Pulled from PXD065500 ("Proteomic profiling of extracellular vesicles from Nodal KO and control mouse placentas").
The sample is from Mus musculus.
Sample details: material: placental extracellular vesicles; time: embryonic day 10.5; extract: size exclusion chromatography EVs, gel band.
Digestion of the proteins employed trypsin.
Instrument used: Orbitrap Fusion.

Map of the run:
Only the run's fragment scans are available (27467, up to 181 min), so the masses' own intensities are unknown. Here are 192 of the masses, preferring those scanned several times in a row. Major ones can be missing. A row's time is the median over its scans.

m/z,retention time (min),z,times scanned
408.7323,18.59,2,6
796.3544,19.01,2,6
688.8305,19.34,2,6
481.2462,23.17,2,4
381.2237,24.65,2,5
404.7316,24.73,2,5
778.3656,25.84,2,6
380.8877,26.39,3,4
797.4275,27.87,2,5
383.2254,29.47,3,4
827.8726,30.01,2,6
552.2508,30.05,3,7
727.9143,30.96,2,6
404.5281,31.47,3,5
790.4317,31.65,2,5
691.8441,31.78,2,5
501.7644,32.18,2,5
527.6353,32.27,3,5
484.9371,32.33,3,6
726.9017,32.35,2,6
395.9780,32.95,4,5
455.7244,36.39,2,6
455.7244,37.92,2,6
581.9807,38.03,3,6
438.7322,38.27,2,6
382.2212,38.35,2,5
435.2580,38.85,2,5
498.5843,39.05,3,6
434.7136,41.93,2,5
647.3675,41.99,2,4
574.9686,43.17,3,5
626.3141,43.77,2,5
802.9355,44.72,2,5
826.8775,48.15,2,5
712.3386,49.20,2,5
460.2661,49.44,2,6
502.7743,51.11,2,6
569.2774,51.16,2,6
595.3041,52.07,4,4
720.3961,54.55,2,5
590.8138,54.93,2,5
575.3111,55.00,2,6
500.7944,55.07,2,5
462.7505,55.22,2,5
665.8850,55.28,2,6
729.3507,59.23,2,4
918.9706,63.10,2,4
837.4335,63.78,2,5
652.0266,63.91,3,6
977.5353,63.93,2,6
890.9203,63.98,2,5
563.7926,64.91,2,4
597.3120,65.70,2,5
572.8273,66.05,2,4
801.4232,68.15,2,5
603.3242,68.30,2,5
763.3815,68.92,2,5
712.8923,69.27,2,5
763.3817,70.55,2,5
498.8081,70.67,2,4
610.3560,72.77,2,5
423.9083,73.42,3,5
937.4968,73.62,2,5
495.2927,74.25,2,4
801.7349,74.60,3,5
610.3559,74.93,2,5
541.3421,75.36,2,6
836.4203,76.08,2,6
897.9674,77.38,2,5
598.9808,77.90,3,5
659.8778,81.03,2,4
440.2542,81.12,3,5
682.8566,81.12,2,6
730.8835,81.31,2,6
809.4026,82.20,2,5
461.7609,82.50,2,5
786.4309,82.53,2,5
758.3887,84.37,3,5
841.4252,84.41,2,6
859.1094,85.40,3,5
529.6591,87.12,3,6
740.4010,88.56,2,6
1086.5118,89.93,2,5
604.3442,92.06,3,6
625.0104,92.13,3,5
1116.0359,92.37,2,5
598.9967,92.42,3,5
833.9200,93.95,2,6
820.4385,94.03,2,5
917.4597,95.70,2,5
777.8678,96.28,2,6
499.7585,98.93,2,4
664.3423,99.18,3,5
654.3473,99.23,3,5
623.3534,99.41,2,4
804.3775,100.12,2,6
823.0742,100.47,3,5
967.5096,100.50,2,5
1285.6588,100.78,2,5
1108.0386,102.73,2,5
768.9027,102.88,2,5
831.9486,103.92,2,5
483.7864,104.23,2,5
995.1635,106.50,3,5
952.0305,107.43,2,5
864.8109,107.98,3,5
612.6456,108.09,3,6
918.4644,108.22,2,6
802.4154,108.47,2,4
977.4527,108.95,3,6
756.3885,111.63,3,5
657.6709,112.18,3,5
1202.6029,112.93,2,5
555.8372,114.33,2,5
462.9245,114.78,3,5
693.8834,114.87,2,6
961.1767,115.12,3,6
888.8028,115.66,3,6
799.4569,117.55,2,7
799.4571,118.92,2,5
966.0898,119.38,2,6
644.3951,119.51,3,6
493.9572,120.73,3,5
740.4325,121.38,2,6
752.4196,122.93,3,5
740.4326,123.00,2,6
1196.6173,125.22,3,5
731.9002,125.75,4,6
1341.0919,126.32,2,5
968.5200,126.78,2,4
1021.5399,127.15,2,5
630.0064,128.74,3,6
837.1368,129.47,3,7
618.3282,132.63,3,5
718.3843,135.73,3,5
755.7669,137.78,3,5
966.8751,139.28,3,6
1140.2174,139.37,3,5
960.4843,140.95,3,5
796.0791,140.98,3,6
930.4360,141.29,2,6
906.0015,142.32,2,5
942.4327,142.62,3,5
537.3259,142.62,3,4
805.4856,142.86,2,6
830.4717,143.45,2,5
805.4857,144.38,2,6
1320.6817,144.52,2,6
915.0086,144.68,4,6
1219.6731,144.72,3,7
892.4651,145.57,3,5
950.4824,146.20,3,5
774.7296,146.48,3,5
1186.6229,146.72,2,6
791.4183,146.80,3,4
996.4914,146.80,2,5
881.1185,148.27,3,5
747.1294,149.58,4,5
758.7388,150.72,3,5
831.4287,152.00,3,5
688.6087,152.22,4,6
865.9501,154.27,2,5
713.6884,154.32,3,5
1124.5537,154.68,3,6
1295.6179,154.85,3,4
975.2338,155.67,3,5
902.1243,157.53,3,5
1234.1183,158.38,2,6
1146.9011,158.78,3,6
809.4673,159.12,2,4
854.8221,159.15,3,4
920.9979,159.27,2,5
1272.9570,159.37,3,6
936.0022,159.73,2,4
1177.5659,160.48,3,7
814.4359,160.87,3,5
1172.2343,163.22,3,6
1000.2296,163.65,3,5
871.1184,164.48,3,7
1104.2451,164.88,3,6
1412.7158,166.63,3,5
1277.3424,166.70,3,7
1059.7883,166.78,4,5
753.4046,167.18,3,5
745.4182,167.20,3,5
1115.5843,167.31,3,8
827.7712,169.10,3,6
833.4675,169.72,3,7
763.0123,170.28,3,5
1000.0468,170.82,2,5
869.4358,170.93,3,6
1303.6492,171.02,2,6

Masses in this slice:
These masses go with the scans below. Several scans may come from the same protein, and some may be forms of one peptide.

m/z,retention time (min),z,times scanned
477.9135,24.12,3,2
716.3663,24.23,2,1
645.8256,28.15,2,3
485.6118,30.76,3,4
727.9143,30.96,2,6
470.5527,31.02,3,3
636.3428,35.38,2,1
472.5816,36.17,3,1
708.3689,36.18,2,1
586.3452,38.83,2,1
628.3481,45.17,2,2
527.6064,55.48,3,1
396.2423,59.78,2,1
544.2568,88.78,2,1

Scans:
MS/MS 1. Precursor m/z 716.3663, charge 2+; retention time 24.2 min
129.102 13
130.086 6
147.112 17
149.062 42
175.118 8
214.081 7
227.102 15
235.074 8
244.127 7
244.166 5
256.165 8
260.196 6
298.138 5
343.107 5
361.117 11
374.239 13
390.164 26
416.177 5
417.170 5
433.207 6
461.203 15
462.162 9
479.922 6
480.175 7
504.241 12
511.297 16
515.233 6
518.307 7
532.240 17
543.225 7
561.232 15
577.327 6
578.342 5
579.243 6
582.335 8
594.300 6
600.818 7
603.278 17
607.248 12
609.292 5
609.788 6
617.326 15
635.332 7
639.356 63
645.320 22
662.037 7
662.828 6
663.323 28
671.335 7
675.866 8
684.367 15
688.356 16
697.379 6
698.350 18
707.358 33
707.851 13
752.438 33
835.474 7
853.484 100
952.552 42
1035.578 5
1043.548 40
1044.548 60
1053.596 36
Peak assignments: 147.112 y(1), 260.196 y(2), 374.239 y(3), 511.297 y(4), 582.335 y(5), 639.356 y(6), 752.438 y(7), 853.484 y(8), 952.552 y(9), 1053.596 y(10), 600.818 y(11)++, 480.175 b(5), 579.243 b(6), 129.102 y(1)-H2O, 130.086 y(1)-NH3, 835.474 y(8)-H2O, 1035.578 y(10)-H2O, 518.307 y(10)-H2O++, 635.332 y(12)-H2O++, 214.081 b(3)-H2O, 361.117 b(4)-H2O, 416.177 b(5)-CH4SO, 462.162 b(5)-H2O, 561.232 b(6)-H2O, 684.367 precursor-CH4SO++, 707.358 precursor-H2O++, 707.851 precursor-NH3++, 235.074 internal-SM[Oxidation]
Ranking:
1. GSSM[Oxidation]TVTLGAHNIK (confidence 99%)

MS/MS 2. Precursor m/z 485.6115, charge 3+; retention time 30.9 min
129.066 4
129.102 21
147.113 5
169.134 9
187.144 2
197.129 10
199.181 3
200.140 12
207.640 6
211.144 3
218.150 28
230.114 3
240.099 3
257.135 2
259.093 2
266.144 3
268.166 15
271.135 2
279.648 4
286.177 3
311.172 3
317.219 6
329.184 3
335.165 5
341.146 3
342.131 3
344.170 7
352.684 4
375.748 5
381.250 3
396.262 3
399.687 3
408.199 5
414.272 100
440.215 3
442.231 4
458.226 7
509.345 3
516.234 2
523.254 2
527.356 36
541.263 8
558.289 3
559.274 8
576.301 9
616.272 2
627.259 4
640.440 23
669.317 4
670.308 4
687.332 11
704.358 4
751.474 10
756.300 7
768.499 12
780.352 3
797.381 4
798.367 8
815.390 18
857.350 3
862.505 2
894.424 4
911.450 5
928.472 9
Peak assignments: 147.113 y(1), 218.150 y(2), 317.219 y(3), 414.272 y(4), 207.640 y(4)++, 527.356 y(5), 640.440 y(6), 768.499 y(7), 200.140 b(2), 329.184 b(3), 458.226 b(4), 559.274 b(5), 687.332 b(6), 344.170 b(6)++, 815.390 b(7), 408.199 b(7)++, 928.472 b(8), 129.102 y(1)-H2O, 396.262 y(4)-H2O, 751.474 y(7)-NH3, 311.172 b(3)-H2O, 440.215 b(4)-H2O, 541.263 b(5)-H2O, 271.135 b(5)-H2O++, 669.317 b(6)-H2O, 670.308 b(6)-NH3, 335.165 b(6)-H2O++, 797.381 b(7)-H2O, 798.367 b(7)-NH3, 399.687 b(7)-NH3++, 911.450 b(8)-NH3, 169.134 internal-PV-CO, 197.129 internal-PV, 211.144 internal-IP, 230.114 internal-TQ, 259.093 internal-EE, 268.166 internal-PVA, 381.250 internal-IPVA
Ranking:
1. AKEETQQIIPVAK (confidence 99%)

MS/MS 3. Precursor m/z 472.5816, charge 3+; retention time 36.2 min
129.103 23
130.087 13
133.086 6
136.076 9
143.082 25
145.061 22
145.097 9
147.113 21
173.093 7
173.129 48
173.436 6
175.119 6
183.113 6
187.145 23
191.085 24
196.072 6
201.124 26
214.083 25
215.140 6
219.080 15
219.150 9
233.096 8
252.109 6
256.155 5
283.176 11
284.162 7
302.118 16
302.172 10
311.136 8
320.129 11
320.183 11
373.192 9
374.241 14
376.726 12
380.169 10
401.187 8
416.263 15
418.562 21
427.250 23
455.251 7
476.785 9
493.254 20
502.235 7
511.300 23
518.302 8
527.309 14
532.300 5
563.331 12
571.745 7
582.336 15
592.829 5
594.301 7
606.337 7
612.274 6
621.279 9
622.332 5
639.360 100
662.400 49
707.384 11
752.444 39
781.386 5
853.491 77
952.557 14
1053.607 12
Compared with scan 1, this peptide measures about 16.00 Da lighter. The peaks in common include scan 1's y(3), y(4), y(5), y(6), y(7), y(8), y(9) and y(10). Shifted by that mass, divided by the ion's charge: scan 1's y(11)++ to 592.829.
Peak assignments: 147.113 y(1), 374.241 y(3), 511.300 y(4), 256.155 y(4)++, 582.336 y(5), 639.360 y(6), 320.183 y(6)++, 752.444 y(7), 376.726 y(7)++, 853.491 y(8), 427.250 y(8)++, 952.557 y(9), 476.785 y(9)++, 1053.607 y(10), 527.309 y(10)++, 592.829 y(11)++, 145.061 b(2), 129.103 y(1)-H2O, 130.087 y(1)-NH3, 622.332 y(6)-NH3, 518.302 y(10)-H2O++, 214.083 b(3)-H2O, 173.129 internal-TV-CO, 183.113 internal-TV-H2O, 187.145 internal-TL-CO, 191.085 internal-SM-CO, 201.124 internal-TV, 215.140 internal-TL, 219.080 internal-SM, 233.096 internal-MT, 252.109 internal-HN, 284.162 internal-TVT-H2O, 302.118 internal-SMT-H2O, 302.172 internal-TVT, 320.129 internal-SMT, 380.169 internal-GAHN
Ranking:
1. GSSMTVTLGAHNIK (confidence 99%)

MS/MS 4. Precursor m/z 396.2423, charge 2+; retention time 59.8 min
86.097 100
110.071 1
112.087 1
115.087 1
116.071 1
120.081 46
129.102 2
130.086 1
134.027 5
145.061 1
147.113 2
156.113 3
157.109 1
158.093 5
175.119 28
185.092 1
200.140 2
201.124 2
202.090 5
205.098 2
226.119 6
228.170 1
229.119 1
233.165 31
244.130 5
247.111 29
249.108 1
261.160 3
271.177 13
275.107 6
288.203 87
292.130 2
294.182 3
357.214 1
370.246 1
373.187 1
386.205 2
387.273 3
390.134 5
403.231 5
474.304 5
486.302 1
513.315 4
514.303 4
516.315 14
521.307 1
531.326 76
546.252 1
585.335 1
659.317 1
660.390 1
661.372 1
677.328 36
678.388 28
Peak assignments: 175.119 y(1), 288.203 y(2), 387.273 y(3), 474.304 y(4), 531.326 y(5), 678.388 y(6), 261.160 b(2), 157.109 y(1)-H2O, 158.093 y(1)-NH3, 271.177 y(2)-NH3, 370.246 y(3)-NH3, 513.315 y(5)-H2O, 514.303 y(5)-NH3, 660.390 y(6)-H2O, 661.372 y(6)-NH3, 233.165 a(2), 145.061 internal-GS, 205.098 internal-FG, 226.119 internal-GSV-H2O, 244.130 internal-GSV, 292.130 internal-FGS, 357.214 internal-GSVL, 86.097 immonium L/I, 112.087 immonium R-NH3, 120.081 immonium F
Ranking:
1. LFGSVLR (confidence 99%)

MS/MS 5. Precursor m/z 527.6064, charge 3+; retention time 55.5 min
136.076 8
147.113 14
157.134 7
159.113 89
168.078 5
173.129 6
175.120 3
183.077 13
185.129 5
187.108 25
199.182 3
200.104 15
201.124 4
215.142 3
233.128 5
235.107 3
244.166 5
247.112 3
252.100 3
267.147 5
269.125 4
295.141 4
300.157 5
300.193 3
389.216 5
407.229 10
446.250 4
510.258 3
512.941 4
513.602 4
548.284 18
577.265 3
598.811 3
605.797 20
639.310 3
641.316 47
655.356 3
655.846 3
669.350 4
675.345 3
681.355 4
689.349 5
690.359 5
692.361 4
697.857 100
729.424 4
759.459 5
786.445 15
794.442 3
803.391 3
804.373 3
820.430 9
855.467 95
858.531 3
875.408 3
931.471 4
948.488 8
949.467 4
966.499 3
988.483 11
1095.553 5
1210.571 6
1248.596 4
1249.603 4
Peak assignments: 147.113 y(1), 407.229 y(3), 820.430 y(6), 948.488 y(7), 1095.553 y(8), 548.284 y(8)++, 1210.571 y(9), 605.797 y(9)++, 641.316 y(10)++, 697.857 y(11)++, 187.108 b(2), 300.193 b(3), 389.216 y(3)-H2O, 675.345 y(5)-NH3, 931.471 y(7)-NH3, 689.349 y(11)-NH3++, 159.113 a(2), 157.134 internal-LA-CO, 185.129 internal-LA, 300.157 internal-LAD, 136.076 immonium Y
Ranking:
1. SVLADFQQREPYK (confidence 99%)

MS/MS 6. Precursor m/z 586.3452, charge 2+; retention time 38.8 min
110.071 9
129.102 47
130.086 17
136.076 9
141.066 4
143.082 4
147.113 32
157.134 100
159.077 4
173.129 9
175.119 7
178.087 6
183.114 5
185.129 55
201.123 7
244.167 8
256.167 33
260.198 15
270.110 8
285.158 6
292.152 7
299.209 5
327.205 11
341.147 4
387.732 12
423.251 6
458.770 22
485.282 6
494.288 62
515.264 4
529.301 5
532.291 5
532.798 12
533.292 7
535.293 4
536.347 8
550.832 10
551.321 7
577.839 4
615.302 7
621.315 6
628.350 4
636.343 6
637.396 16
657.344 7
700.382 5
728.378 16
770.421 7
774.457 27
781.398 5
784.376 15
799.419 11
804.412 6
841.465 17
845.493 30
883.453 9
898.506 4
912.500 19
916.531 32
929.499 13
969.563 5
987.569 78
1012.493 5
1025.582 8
Peak assignments: 147.113 y(1), 260.198 y(2), 536.347 y(4), 637.396 y(5), 774.457 y(6), 387.732 y(6)++, 845.493 y(7), 423.251 y(7)++, 916.531 y(8), 458.770 y(8)++, 987.569 y(9), 494.288 y(9)++, 550.832 y(10)++, 185.129 b(2), 256.167 b(3), 327.205 b(4), 636.343 b(7), 799.419 b(8), 912.500 b(9), 1025.582 b(10), 129.102 y(1)-H2O, 130.086 y(1)-NH3, 969.563 y(9)-H2O, 485.282 y(9)-H2O++, 781.398 b(8)-H2O, 157.134 a(2), 299.209 a(4), 577.839 precursor-NH3++, 143.082 internal-AA, 515.264 internal-HTYL, 110.071 immonium H, 136.076 immonium Y
Ranking:
1. AIAAAHTYLLK (confidence 99%)

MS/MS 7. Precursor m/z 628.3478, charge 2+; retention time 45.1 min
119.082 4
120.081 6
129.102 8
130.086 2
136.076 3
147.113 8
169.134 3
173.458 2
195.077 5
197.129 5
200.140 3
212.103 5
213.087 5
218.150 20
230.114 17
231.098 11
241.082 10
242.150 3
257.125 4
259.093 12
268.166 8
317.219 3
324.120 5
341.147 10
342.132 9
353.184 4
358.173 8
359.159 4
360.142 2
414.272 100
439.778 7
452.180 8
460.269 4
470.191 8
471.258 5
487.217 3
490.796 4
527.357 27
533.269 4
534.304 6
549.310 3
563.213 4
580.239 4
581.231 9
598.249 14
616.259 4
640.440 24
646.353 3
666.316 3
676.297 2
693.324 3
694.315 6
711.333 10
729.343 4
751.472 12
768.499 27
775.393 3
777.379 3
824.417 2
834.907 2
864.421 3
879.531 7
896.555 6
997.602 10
Compared with scan 2, the neutral mass is about 199.13 Da lighter. The peaks in common include scan 2's y(1), y(2), y(3), y(4), y(5), y(6) and y(7). Shifted by that mass: scan 2's b(4) to 259.093 (b(2) here), b(5) to 360.142 (b(3) here), b(7) to 616.259 (b(5) here), b(8) to 729.343 (b(6) here).
Peak assignments: 147.113 y(1), 218.150 y(2), 317.219 y(3), 414.272 y(4), 527.357 y(5), 640.440 y(6), 768.499 y(7), 896.555 y(8), 997.602 y(9), 259.093 b(2), 360.142 b(3), 616.259 b(5), 729.343 b(6), 129.102 y(1)-H2O, 130.086 y(1)-NH3, 200.140 y(2)-H2O, 751.472 y(7)-NH3, 879.531 y(8)-NH3, 490.796 y(9)-NH3++, 241.082 b(2)-H2O, 342.132 b(3)-H2O, 470.191 b(4)-H2O, 598.249 b(5)-H2O, 711.333 b(6)-H2O, 824.417 b(7)-H2O, 231.098 a(2), 169.134 internal-PV-CO, 197.129 internal-PV, 212.103 internal-TQ-H2O, 230.114 internal-TQ, 242.150 internal-QI, 257.125 internal-QQ, 268.166 internal-PVA, 341.147 internal-ETQ-H2O, 358.173 internal-TQQ, 359.159 internal-ETQ, 471.258 internal-TQQI, 487.217 internal-ETQQ
Ranking:
1. EETQQIIPVAK (confidence 99%)
Likely interfering peptide: HQEGEIFDTEKEKYEITEQR/4 at m/z 628.05, with 533.269 y(4), 581.231 b(5), 646.353 y(5), 694.315 b(6), 775.393 y(6)

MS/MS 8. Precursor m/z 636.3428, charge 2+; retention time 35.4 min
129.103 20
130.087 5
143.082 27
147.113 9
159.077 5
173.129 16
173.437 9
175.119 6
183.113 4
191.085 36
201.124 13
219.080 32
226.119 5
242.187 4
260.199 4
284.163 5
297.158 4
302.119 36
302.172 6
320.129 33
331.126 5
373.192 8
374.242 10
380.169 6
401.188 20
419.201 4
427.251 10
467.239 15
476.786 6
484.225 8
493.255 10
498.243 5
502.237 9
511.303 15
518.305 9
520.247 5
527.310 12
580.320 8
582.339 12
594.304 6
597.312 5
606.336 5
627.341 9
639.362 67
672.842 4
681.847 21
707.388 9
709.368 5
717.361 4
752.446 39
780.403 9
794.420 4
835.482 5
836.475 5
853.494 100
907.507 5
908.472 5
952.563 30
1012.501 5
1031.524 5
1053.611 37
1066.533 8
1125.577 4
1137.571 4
Compared with scan 3, the neutral mass is about 144.05 Da lighter. Shared peaks include scan 3's y(6), y(7), y(8), y(8)++, y(9), y(9)++, y(10) and y(10)++.
Peak assignments: 147.113 y(1), 260.199 y(2), 374.242 y(3), 511.303 y(4), 582.339 y(5), 639.362 y(6), 752.446 y(7), 853.494 y(8), 427.251 y(8)++, 952.563 y(9), 476.786 y(9)++, 1053.611 y(10), 527.310 y(10)++, 219.080 b(2), 320.129 b(3), 419.201 b(4), 520.247 b(5), 1012.501 b(10), 1125.577 b(11), 129.103 y(1)-H2O, 130.087 y(1)-NH3, 242.187 y(2)-H2O, 835.482 y(8)-H2O, 836.475 y(8)-NH3, 518.305 y(10)-H2O++, 302.119 b(3)-H2O, 401.188 b(4)-H2O, 502.237 b(5)-H2O, 498.243 b(10)-NH3++, 191.085 a(2), 627.341 precursor-H2O++, 173.129 internal-TV-CO, 183.113 internal-TV-H2O, 201.124 internal-TV, 284.163 internal-TVT-H2O, 302.172 internal-TVT, 380.169 internal-GAHN
Ranking:
1. SMTVTLGAHNIK (confidence 99%)

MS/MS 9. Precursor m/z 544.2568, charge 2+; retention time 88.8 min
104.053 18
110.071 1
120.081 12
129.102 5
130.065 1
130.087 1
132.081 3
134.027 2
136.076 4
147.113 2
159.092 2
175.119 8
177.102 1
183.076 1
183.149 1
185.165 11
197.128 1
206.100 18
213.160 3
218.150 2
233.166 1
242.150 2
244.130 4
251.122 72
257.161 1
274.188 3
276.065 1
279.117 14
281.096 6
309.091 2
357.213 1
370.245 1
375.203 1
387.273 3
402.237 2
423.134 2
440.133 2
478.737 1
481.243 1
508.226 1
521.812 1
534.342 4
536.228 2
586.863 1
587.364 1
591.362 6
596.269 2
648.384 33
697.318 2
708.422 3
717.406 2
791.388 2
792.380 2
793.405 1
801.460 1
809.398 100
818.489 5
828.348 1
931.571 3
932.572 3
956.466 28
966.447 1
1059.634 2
Peak assignments: 175.119 y(1), 274.188 y(2), 387.273 y(3), 534.342 y(4), 591.362 y(5), 648.384 y(6), 809.398 y(7), 956.466 y(8), 478.737 y(8)++, 279.117 b(2), 440.133 b(3), 257.161 y(2)-NH3, 370.245 y(3)-NH3, 792.380 y(7)-NH3, 251.122 a(2), 185.165 internal-LV-CO, 213.160 internal-LV, 276.065 internal-C[+58.0055]GG, 281.096 internal-FC[+58.0055]-CO, 309.091 internal-FC[+58.0055], 375.203 internal-GGFL, 423.134 internal-FC[+58.0055]GG, 104.053 immonium M, 120.081 immonium F
Ranking:
1. MFC[+58.0055]GGFLVR (confidence 90%)

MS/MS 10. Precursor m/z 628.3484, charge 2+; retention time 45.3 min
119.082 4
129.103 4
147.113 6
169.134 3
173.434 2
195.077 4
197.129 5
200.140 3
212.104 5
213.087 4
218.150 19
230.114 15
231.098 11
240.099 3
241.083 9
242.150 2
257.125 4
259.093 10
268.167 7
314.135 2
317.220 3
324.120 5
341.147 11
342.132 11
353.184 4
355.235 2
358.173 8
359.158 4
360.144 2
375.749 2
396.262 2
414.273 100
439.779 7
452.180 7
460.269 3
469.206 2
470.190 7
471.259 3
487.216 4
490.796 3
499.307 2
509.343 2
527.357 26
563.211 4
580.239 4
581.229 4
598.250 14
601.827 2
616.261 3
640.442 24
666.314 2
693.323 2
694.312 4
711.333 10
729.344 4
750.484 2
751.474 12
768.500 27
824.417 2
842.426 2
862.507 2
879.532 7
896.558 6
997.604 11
Same precursor as scan 7 and at about the same time. Recurring here: scan 7's y(2), y(3), y(4), y(5), y(6), y(7), y(8) and y(9).
Peak assignments: 147.113 y(1), 218.150 y(2), 317.220 y(3), 414.273 y(4), 527.357 y(5), 640.442 y(6), 768.500 y(7), 896.558 y(8), 997.604 y(9), 499.307 y(9)++, 259.093 b(2), 360.144 b(3), 616.261 b(5), 729.344 b(6), 842.426 b(7), 129.103 y(1)-H2O, 200.140 y(2)-H2O, 396.262 y(4)-H2O, 751.474 y(7)-NH3, 879.532 y(8)-NH3, 490.796 y(9)-NH3++, 241.083 b(2)-H2O, 342.132 b(3)-H2O, 470.190 b(4)-H2O, 598.250 b(5)-H2O, 711.333 b(6)-H2O, 824.417 b(7)-H2O, 231.098 a(2), 169.134 internal-PV-CO, 197.129 internal-PV, 212.104 internal-TQ-H2O, 230.114 internal-TQ, 242.150 internal-QI, 257.125 internal-QQ, 268.167 internal-PVA, 341.147 internal-ETQ-H2O, 355.235 internal-QII, 358.173 internal-TQQ, 359.158 internal-ETQ, 471.259 internal-TQQI, 487.216 internal-ETQQ
Ranking:
1. EETQQIIPVAK (confidence 99%)

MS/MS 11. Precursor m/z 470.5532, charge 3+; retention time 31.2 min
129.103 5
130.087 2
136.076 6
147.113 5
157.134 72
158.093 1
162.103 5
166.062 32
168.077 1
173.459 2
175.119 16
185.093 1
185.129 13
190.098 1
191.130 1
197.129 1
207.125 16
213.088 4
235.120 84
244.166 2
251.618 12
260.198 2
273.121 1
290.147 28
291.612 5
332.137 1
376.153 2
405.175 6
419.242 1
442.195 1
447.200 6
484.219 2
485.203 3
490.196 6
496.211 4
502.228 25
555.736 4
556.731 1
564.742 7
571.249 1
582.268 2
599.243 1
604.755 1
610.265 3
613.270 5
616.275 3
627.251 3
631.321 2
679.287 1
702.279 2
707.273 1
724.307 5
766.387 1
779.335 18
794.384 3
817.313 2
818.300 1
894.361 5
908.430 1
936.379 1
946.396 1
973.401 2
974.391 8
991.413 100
Peak assignments: 175.119 y(1), 290.147 y(2), 405.175 y(3), 502.228 y(4), 251.618 y(4)++, 616.275 y(5), 779.335 y(6), 894.361 y(7), 991.413 y(8), 496.211 y(8)++, 564.742 y(9)++, 613.270 y(10)++, 185.129 b(2), 419.242 b(4), 631.321 b(6), 794.384 b(7), 908.430 b(8), 158.093 y(1)-NH3, 273.121 y(2)-NH3, 484.219 y(4)-H2O, 485.203 y(4)-NH3, 599.243 y(5)-NH3, 973.401 y(8)-H2O, 974.391 y(8)-NH3, 555.736 y(9)-H2O++, 604.755 y(10)-NH3++, 157.134 a(2), 766.387 a(7), 185.093 internal-PD-CO, 207.125 internal-PH-CO, 213.088 internal-PD, 235.120 internal-PH, 376.153 internal-PDY, 447.200 internal-PHPD, 490.196 internal-PDYN, 610.265 internal-PHPDY, 702.279 internal-PDYNPD, 724.307 internal-PHPDYN, 136.076 immonium Y
Ranking:
1. AIPHPDYNPDDR (confidence 99%)

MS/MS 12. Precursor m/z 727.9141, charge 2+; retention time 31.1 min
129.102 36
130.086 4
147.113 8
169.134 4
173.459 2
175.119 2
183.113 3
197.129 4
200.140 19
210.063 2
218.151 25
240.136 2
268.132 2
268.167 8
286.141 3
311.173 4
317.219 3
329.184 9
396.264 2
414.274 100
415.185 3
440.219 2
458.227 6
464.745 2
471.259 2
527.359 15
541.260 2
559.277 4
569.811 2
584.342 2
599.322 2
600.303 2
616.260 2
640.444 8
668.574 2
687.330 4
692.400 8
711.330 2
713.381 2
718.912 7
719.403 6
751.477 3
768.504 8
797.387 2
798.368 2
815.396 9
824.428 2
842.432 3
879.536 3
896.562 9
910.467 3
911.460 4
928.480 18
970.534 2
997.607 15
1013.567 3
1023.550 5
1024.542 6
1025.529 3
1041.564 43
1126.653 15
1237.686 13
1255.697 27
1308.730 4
The same neutral mass as scan 2, in a different charge state and at about the same time. The peaks in common include scan 2's b(8), y(1), y(2), y(3), y(4), y(5), y(6) and y(7).
Peak assignments: 147.113 y(1), 218.151 y(2), 317.219 y(3), 414.274 y(4), 527.359 y(5), 640.444 y(6), 768.504 y(7), 896.562 y(8), 997.607 y(9), 1126.653 y(10), 1255.697 y(11), 692.400 y(12)++, 200.140 b(2), 329.184 b(3), 458.227 b(4), 559.277 b(5), 687.330 b(6), 815.396 b(7), 928.480 b(8), 464.745 b(8)++, 1041.564 b(9), 569.811 b(10)++, 1237.686 b(11), 1308.730 b(12), 129.102 y(1)-H2O, 130.086 y(1)-NH3, 396.264 y(4)-H2O, 751.477 y(7)-NH3, 879.536 y(8)-NH3, 183.113 b(2)-NH3, 311.173 b(3)-H2O, 440.219 b(4)-H2O, 541.260 b(5)-H2O, 797.387 b(7)-H2O, 798.368 b(7)-NH3, 910.467 b(8)-H2O, 911.460 b(8)-NH3, 1023.550 b(9)-H2O, 1024.542 b(9)-NH3, 1013.567 a(9), 718.912 precursor-H2O++, 719.403 precursor-NH3++, 169.134 internal-PV-CO, 197.129 internal-PV, 268.167 internal-PVA, 471.259 internal-TQQI, 1025.529 b(9)-NH3 isotope
Ranking:
1. AKEETQQIIPVAK (confidence 99%)

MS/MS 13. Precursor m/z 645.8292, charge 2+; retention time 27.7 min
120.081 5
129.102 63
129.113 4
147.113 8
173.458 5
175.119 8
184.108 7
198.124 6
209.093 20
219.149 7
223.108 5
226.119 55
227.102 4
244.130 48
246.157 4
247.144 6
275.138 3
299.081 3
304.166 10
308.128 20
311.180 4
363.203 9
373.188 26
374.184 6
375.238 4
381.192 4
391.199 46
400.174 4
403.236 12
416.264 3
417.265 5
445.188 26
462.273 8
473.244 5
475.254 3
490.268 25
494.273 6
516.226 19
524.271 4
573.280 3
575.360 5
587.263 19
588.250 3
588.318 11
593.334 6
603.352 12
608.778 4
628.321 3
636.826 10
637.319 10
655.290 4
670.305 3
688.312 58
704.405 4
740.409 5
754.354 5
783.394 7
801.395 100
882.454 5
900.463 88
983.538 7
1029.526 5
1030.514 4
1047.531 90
Peak assignments: 147.113 y(1), 308.128 y(2), 445.188 y(3), 516.226 y(4), 587.263 y(5), 688.312 y(6), 801.395 y(7), 900.463 y(8), 1047.531 y(9), 524.271 y(9)++, 588.318 y(10)++, 244.130 b(2), 391.199 b(3), 490.268 b(4), 603.352 b(5), 704.405 b(6), 983.538 b(9), 129.102 y(1)-H2O, 670.305 y(6)-H2O, 882.454 y(8)-H2O, 1029.526 y(9)-H2O, 1030.514 y(9)-NH3, 226.119 b(2)-H2O, 227.102 b(2)-NH3, 373.188 b(3)-H2O, 473.244 b(4)-NH3, 363.203 a(3), 462.273 a(4), 575.360 a(5), 636.826 precursor-H2O++, 637.319 precursor-NH3++, 219.149 internal-FV-CO, 247.144 internal-FV, 299.081 internal-HC[+58.0055], 375.238 internal-KFV, 381.192 internal-TAAH, 120.081 immonium F
Ranking:
1. DKFVLTAAHC[+58.0055]K (confidence 90%)

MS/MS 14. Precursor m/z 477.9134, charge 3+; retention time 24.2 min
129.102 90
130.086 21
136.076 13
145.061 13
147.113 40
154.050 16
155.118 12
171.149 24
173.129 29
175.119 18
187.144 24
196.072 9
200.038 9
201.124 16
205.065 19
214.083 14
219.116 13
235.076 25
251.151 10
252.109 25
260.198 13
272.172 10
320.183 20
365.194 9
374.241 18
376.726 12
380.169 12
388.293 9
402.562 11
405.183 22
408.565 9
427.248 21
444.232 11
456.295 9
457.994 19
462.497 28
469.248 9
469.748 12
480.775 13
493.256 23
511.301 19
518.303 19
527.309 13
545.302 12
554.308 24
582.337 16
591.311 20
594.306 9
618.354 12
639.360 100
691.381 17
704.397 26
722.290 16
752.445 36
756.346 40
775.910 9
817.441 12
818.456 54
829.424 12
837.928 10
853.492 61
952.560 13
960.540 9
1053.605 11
The same neutral mass as scan 1, at another charge and at about the same time. Shared peaks include scan 1's y(3), y(4), y(5), y(6), y(7), y(8), y(9) and y(10).
Peak assignments: 147.113 y(1), 260.198 y(2), 374.241 y(3), 511.301 y(4), 582.337 y(5), 639.360 y(6), 320.183 y(6)++, 752.445 y(7), 376.726 y(7)++, 853.492 y(8), 427.248 y(8)++, 952.560 y(9), 1053.605 y(10), 527.309 y(10)++, 145.061 b(2), 129.102 y(1)-H2O, 130.086 y(1)-NH3, 518.303 y(10)-H2O++, 214.083 b(3)-H2O, 365.194 internal-HNI, 380.169 internal-GAHN
Ranking:
1. GSSM[Oxidation]TVTLGAHNIK (confidence 99%)

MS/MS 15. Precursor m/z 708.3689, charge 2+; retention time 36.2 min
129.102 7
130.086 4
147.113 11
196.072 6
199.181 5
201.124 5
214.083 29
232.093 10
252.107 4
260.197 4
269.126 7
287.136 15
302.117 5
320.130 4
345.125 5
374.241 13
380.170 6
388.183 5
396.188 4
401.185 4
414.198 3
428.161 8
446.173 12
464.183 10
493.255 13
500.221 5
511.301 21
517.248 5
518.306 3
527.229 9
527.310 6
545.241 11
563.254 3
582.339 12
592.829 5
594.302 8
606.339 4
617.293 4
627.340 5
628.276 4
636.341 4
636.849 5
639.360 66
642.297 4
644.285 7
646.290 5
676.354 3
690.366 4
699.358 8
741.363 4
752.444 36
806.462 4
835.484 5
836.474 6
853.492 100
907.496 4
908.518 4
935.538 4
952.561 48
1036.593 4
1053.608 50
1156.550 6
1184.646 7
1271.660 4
Same neutral mass as scan 3, in a different charge state and at about the same time. Recurring here: that scan's y(5), y(6), y(7), y(8), y(9), y(10), y(10)++ and y(11)++.
Peak assignments: 147.113 y(1), 260.197 y(2), 374.241 y(3), 511.301 y(4), 582.339 y(5), 639.360 y(6), 752.444 y(7), 853.492 y(8), 952.561 y(9), 1053.608 y(10), 527.310 y(10)++, 1184.646 y(11), 592.829 y(11)++, 636.341 y(12)++, 232.093 b(3), 464.183 b(5), 563.254 b(6), 1156.550 b(12), 129.102 y(1)-H2O, 130.086 y(1)-NH3, 835.484 y(8)-H2O, 836.474 y(8)-NH3, 935.538 y(9)-NH3, 1036.593 y(10)-NH3, 518.306 y(10)-H2O++, 627.340 y(12)-H2O++, 214.083 b(3)-H2O, 345.125 b(4)-H2O, 446.173 b(5)-H2O, 545.241 b(6)-H2O, 646.290 b(7)-H2O, 699.358 precursor-H2O++, 201.124 internal-TV, 252.107 internal-HN, 302.117 internal-SMT-H2O, 320.130 internal-SMT, 380.170 internal-GAHN, 636.849 y(12)++ isotope
Ranking:
1. GSSMTVTLGAHNIK (confidence 99%)

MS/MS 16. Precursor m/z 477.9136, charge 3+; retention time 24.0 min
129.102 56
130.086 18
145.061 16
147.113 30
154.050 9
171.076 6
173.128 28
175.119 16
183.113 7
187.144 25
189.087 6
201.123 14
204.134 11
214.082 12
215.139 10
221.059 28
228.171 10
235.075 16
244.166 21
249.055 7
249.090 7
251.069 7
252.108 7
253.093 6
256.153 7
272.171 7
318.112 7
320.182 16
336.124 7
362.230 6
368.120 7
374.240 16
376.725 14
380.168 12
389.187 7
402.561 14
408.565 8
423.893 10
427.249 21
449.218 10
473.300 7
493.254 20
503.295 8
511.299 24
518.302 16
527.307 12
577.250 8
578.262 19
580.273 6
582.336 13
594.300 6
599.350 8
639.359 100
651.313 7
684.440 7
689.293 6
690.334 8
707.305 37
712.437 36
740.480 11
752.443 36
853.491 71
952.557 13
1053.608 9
Same precursor as scan 14 and at about the same time. The peaks in common include scan 14's y(6)++, y(7), y(7)++, y(8), y(8)++, y(9), y(10) and y(10)++.
Peak assignments: 147.113 y(1), 374.240 y(3), 511.299 y(4), 256.153 y(4)++, 582.336 y(5), 639.359 y(6), 320.182 y(6)++, 752.443 y(7), 376.725 y(7)++, 853.491 y(8), 427.249 y(8)++, 952.557 y(9), 1053.608 y(10), 527.307 y(10)++, 145.061 b(2), 129.102 y(1)-H2O, 130.086 y(1)-NH3, 518.302 y(10)-H2O++, 214.082 b(3)-H2O, 578.262 b(12)-NH3++, 173.128 internal-TV-CO, 183.113 internal-TV-H2O, 187.144 internal-TL-CO, 201.123 internal-TV, 215.139 internal-TL, 235.075 internal-SM[Oxidation], 249.090 internal-M[Oxidation]T, 252.108 internal-HN, 318.112 internal-SM[Oxidation]T-H2O, 336.124 internal-SM[Oxidation]T, 380.168 internal-GAHN
Ranking:
1. GSSM[Oxidation]TVTLGAHNIK (confidence 99%)

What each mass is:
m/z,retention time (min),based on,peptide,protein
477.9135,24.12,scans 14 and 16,GSSM[Oxidation]TVTLGAHNIK,Gzmc
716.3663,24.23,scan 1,GSSM[Oxidation]TVTLGAHNIK,Gzmc
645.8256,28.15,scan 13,DKFVLTAAHC[+58.0055]K,Gzmc
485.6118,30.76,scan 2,AKEETQQIIPVAK,Gzmc (or a close relative)
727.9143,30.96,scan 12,AKEETQQIIPVAK,Gzmc (or a close relative)
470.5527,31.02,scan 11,AIPHPDYNPDDR,Gzmc
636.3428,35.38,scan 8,SMTVTLGAHNIK,Gzmc (or a close relative)
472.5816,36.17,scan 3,GSSMTVTLGAHNIK,Gzmc
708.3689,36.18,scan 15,GSSMTVTLGAHNIK,Gzmc
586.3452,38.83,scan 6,AIAAAHTYLLK,Crtap
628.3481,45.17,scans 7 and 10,EETQQIIPVAK,Gzmc (or a close relative)
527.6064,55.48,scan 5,SVLADFQQREPYK,Crtap
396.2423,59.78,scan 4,LFGSVLR,Crtap
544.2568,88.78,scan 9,MFC[+58.0055]GGFLVR,Gzmc

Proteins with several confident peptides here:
- Scans 1, 2, 3, 7, 8, 9, 10, 11, 12, 13, 14, 15 and 16: 7 peptides of Granzyme C (Gzmc, P08882). These scans cover residues 48-106 of its 248 residues. 3 of the peptides could also come from a close relative.
- Scans 4, 5 and 6: 3 peptides of Cartilage-associated protein (Crtap, Q9CYD3). These scans cover residues 107-113, 136-148 and 163-173 of its 400 residues.